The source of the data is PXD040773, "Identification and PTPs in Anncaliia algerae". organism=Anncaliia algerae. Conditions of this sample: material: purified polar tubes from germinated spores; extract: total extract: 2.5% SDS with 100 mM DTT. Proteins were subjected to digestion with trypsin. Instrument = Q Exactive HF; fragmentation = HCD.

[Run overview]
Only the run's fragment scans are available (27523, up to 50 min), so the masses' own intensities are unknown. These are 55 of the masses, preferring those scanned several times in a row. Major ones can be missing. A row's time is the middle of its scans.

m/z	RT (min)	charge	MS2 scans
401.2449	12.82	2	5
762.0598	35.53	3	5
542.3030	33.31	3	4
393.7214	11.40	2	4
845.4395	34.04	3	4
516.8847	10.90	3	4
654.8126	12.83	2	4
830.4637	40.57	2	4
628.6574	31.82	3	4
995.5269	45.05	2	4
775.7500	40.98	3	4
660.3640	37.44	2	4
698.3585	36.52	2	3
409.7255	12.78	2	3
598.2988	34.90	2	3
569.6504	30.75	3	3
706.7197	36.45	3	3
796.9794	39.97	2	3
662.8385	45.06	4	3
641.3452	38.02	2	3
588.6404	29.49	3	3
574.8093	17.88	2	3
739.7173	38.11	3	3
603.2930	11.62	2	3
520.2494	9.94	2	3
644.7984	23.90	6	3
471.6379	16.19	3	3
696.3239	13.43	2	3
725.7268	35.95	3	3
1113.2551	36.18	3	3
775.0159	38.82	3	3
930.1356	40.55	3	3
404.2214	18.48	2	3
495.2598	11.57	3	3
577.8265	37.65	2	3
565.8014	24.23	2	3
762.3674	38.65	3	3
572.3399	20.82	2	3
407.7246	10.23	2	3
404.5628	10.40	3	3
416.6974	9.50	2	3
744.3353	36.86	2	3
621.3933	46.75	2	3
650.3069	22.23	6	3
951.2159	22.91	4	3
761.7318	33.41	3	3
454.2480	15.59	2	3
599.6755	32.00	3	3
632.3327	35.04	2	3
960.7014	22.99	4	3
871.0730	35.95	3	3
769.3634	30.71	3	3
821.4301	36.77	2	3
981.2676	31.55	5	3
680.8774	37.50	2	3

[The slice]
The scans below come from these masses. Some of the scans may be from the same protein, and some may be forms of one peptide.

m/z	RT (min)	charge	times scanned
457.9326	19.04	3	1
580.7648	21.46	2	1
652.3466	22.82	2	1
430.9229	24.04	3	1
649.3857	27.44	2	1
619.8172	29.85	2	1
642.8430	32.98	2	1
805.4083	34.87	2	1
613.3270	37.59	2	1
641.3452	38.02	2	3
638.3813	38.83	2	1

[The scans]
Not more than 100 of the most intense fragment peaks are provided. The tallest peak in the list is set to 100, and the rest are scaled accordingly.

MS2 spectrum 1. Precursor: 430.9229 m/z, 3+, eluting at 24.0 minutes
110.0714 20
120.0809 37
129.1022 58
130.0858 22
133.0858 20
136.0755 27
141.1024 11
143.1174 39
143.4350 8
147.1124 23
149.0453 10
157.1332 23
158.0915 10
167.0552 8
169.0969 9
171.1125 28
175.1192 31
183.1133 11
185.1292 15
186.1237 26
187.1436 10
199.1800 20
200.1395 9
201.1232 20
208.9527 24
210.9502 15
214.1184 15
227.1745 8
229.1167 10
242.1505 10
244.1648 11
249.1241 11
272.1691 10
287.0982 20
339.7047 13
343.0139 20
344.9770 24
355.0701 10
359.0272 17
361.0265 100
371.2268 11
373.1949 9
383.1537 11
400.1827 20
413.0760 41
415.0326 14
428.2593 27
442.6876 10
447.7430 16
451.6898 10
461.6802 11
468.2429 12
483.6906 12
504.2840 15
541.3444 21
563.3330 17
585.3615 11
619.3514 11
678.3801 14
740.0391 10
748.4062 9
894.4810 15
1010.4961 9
Annotated peaks:
175.1192 y1
186.1237 y3^2
428.2593 y4
541.3444 y5
339.7047 y6^2
894.4810 y8
447.7430 y8^2
504.2840 y9^2
171.1125 b2
158.0915 y1-17
143.1174 a2
110.0714 H immonium
Leading candidate: VAILTDHLGPVR (near certain)

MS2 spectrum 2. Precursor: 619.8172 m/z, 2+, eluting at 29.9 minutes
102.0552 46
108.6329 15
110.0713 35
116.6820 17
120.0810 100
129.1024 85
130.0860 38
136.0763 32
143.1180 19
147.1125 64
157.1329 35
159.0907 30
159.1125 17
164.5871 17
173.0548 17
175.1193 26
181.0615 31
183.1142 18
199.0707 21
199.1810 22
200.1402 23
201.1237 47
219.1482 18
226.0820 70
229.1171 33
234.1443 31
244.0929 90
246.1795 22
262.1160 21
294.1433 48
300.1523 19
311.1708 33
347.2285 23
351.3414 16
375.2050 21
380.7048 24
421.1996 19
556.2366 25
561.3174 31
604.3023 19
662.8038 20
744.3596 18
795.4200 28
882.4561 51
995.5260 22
Annotated peaks:
147.1125 y1
234.1443 y2
347.2285 y3
561.3174 y5
795.4200 y7
882.4561 y8
995.5260 y9
244.0929 b2
129.1024 y1-18
130.0860 y1-17
226.0820 b2-18
102.0552 a1
183.1142 int. IS-18
201.1237 int. IS
229.1171 int. DL
120.0810 F immonium
Leading candidate: ENISSFVDLSK (near certain)

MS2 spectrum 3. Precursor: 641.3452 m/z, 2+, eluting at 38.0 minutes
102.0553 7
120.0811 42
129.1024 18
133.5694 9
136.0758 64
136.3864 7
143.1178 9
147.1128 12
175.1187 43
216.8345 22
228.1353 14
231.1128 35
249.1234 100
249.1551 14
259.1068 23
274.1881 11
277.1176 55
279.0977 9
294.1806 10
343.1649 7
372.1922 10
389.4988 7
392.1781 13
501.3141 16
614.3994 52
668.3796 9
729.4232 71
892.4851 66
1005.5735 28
Annotated peaks:
175.1187 y1
274.1881 y2
501.3141 y4
614.3994 y5
729.4232 y6
892.4851 y7
1005.5735 y8
277.1176 b2
259.1068 b2-18
372.1922 b3-18
102.0553 a1
249.1234 a2
228.1353 int. LN
279.0977 int. YD
392.1781 int. LYD
120.0811 F immonium
136.0758 Y immonium
Leading candidate: EFLYDLNLVR (near certain)

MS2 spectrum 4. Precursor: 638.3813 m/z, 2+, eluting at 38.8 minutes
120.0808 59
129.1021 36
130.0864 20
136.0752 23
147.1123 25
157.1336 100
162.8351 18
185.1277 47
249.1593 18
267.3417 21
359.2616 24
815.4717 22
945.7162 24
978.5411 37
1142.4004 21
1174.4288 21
Annotated peaks:
147.1123 y1
359.2616 y3
815.4717 y7
978.5411 y8
185.1277 b2
129.1021 y1-18
130.0864 y1-17
157.1336 a2
136.0752 Y immonium
Leading candidate: ALIYDDLLVIK (very likely)

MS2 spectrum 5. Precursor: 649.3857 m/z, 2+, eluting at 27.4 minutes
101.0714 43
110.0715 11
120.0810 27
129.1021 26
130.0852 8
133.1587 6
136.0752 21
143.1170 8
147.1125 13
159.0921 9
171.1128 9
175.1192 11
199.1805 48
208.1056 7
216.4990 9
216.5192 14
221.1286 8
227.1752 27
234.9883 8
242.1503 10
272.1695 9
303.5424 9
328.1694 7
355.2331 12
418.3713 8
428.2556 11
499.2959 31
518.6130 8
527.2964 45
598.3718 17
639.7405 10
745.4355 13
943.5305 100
Annotated peaks:
175.1192 y1
272.1695 y2
428.2556 y4
499.2959 y5
598.3718 y6
745.4355 y7
943.5305 y9
227.1752 b2
355.2331 b3
527.2964 y10-18^2
199.1805 a2
143.1170 int. VA-28
171.1128 int. VA
242.1503 int. IQ
101.0714 Q immonium
120.0810 F immonium
Leading candidate: IIQPTFVAGVPR (near certain)

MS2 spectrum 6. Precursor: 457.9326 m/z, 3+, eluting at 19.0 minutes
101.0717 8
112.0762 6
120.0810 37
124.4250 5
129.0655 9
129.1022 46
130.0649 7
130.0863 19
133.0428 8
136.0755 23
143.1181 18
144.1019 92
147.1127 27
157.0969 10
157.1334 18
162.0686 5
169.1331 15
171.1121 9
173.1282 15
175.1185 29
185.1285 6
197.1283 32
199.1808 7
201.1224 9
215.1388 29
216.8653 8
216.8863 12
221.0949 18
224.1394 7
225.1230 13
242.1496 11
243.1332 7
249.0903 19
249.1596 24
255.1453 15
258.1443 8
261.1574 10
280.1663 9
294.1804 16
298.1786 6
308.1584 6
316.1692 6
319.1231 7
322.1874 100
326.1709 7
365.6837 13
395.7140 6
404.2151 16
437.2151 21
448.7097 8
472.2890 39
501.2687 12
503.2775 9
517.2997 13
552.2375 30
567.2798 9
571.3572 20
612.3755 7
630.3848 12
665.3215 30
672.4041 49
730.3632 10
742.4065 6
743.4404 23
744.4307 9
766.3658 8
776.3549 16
Annotated peaks:
147.1127 y1
404.2151 y4
517.2997 y5
630.3848 y6
157.0969 b3^2
501.2687 b5
742.4065 b7
129.1022 y1-18
130.0863 y1-17
258.1443 y2-18
612.3755 y6-18
101.0717 Q immonium
Leading candidate: KPSSTLQILGAEK (very likely)

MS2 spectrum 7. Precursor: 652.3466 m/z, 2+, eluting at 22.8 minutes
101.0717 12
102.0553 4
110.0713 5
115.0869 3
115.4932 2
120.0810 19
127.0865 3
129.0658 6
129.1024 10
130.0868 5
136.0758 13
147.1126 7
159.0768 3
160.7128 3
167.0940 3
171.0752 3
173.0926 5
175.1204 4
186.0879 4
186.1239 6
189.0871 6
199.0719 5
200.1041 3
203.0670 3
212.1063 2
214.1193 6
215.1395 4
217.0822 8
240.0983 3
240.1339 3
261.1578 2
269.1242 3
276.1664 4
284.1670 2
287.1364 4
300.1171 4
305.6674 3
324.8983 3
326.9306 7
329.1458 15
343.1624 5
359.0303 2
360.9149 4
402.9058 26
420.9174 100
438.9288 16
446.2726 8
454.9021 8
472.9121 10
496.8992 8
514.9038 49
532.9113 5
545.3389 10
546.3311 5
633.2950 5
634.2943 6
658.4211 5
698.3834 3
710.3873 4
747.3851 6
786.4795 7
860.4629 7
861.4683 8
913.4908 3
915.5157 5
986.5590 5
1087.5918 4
Annotated peaks:
175.1204 y1
276.1664 y2
446.2726 y4
545.3389 y5
658.4211 y6
786.4795 y7
915.5157 y8
986.5590 y9
1087.5918 y10
217.0822 b2
199.0719 b2-18
300.1171 b3-18
189.0871 a2
101.0717 Q immonium
102.0553 E immonium
Leading candidate: SETAEQIVGITR (very likely)

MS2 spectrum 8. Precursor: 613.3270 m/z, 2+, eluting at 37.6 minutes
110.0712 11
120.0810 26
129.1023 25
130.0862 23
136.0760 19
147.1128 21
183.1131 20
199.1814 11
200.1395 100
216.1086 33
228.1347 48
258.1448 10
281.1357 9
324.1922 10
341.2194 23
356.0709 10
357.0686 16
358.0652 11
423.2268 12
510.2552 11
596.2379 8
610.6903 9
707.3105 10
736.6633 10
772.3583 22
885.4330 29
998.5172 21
Annotated peaks:
147.1128 y1
423.2268 y3
510.2552 y4
772.3583 y6
885.4330 y7
998.5172 y8
228.1347 b2
341.2194 b3
129.1023 y1-18
130.0862 y1-17
258.1448 y2-18
324.1922 b3-17
200.1395 a2
120.0810 F immonium
Leading candidate: NLILFDSFEK (near certain)

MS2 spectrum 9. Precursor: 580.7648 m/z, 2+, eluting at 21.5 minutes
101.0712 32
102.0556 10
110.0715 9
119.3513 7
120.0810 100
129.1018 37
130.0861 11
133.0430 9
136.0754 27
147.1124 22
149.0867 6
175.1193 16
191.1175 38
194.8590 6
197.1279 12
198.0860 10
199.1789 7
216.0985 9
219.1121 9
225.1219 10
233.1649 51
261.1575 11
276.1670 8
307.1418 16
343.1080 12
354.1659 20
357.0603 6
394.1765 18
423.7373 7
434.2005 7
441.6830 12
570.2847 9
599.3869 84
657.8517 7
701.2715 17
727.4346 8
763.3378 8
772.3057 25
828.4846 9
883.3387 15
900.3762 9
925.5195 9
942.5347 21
Annotated peaks:
147.1124 y1
307.1418 y2
394.1765 y3
701.2715 y5
772.3057 y6
900.3762 y7
261.1575 b2
129.1018 y1-18
130.0861 y1-17
883.3387 y7-17
441.6830 y7-18^2
233.1649 a2
101.0712 Q immonium
120.0810 F immonium
133.0430 C(cam) immonium
Leading candidate: FLQAC[+57.0215]FSC[+57.0215]K (near certain)

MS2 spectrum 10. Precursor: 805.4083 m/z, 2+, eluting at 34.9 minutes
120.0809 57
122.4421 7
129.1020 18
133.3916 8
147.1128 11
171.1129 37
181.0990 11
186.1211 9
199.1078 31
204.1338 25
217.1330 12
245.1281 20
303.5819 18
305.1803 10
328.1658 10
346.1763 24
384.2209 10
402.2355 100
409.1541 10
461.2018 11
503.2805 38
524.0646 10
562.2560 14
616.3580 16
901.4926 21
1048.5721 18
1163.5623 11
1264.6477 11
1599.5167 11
Annotated peaks:
147.1128 y1
204.1338 y2
305.1803 y3
402.2355 y4
503.2805 y5
616.3580 y6
901.4926 y9
1048.5721 y10
1264.6477 y12
199.1078 b2
346.1763 b3
562.2560 b5
129.1020 y1-18
384.2209 y4-18
181.0990 b2-18
328.1658 b3-18
171.1129 a2
217.1330 int. PF-28
245.1281 int. PF
461.2018 int. PFTD
120.0809 F immonium
Leading candidate: TPFTDFGEVITPTGK (near certain)

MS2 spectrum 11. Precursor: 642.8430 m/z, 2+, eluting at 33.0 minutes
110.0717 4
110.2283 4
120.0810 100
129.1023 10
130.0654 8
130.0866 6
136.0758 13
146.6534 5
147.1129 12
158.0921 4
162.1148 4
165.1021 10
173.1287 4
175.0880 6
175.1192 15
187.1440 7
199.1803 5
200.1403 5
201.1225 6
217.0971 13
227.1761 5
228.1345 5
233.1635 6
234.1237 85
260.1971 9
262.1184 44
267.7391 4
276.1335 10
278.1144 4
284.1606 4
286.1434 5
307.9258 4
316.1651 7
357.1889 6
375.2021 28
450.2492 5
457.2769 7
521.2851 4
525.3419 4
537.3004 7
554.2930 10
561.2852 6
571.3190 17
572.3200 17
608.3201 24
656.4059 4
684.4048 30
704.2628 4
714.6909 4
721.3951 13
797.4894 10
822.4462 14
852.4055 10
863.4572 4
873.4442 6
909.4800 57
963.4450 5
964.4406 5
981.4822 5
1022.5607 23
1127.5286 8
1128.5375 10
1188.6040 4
Annotated peaks:
175.1192 y1
450.2492 y3
521.2851 y4
608.3201 y5
721.3951 y6
822.4462 y7
909.4800 y8
1022.5607 y9
262.1184 b2
375.2021 b3
158.0921 y1-17
357.1889 b3-18
234.1237 a2
173.1287 int. IS-28
201.1225 int. IS
276.1335 int. FQ
120.0810 F immonium
Leading candidate: NFISTISAFQR isolated at M+1 (near certain)

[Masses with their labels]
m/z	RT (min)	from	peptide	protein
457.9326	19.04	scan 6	KPSSTLQILGAEK	Nop domain-containing protein (A0A059EY27)
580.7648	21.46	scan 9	FLQAC[+57.0215]FSC[+57.0215]K	AMP-dependent synthetase/ligase domain-containing protein (A0A059F4M4)
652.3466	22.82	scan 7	SETAEQIVGITR	(d)CMP kinase (A0A059EXP5)
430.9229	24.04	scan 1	VAILTDHLGPVR	Uncharacterized protein (A0A059F0Y3)
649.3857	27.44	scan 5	IIQPTFVAGVPR	AMP-dependent synthetase/ligase domain-containing protein (A0A059F4M4)
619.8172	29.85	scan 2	ENISSFVDLSK	Nop domain-containing protein (A0A059EY27)
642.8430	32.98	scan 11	NFISTISAFQR isolated at M+1	AMP-dependent synthetase/ligase domain-containing protein (A0A059F4M4)
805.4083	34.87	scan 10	TPFTDFGEVITPTGK	AMP-dependent synthetase/ligase domain-containing protein (A0A059F4M4)
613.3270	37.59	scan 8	NLILFDSFEK	AMP-dependent synthetase/ligase domain-containing protein (A0A059F4M4)
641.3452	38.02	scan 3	EFLYDLNLVR	Nop domain-containing protein (A0A059EY27)
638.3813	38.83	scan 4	ALIYDDLLVIK	Uncharacterized protein (A0A059F0Y3)

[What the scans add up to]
- Scans 1 and 4: 2 peptides of Uncharacterized protein (H312_01971, A0A059F0Y3). These scans cover residues 45-56 and 376-386 of its 442 residues.
- Scans 2, 3 and 6: 3 peptides of Nop domain-containing protein (H312_02772, A0A059EY27). These scans cover residues 82-91, 95-105 and 302-314 of its 401 residues.
- Scans 5, 8, 9, 10 and 11: 5 peptides of AMP-dependent synthetase/ligase domain-containing protein (H312_00407, A0A059F4M4). These scans cover residues 159-168, 237-247, 304-315, 392-400 and 580-594 of its 616 residues.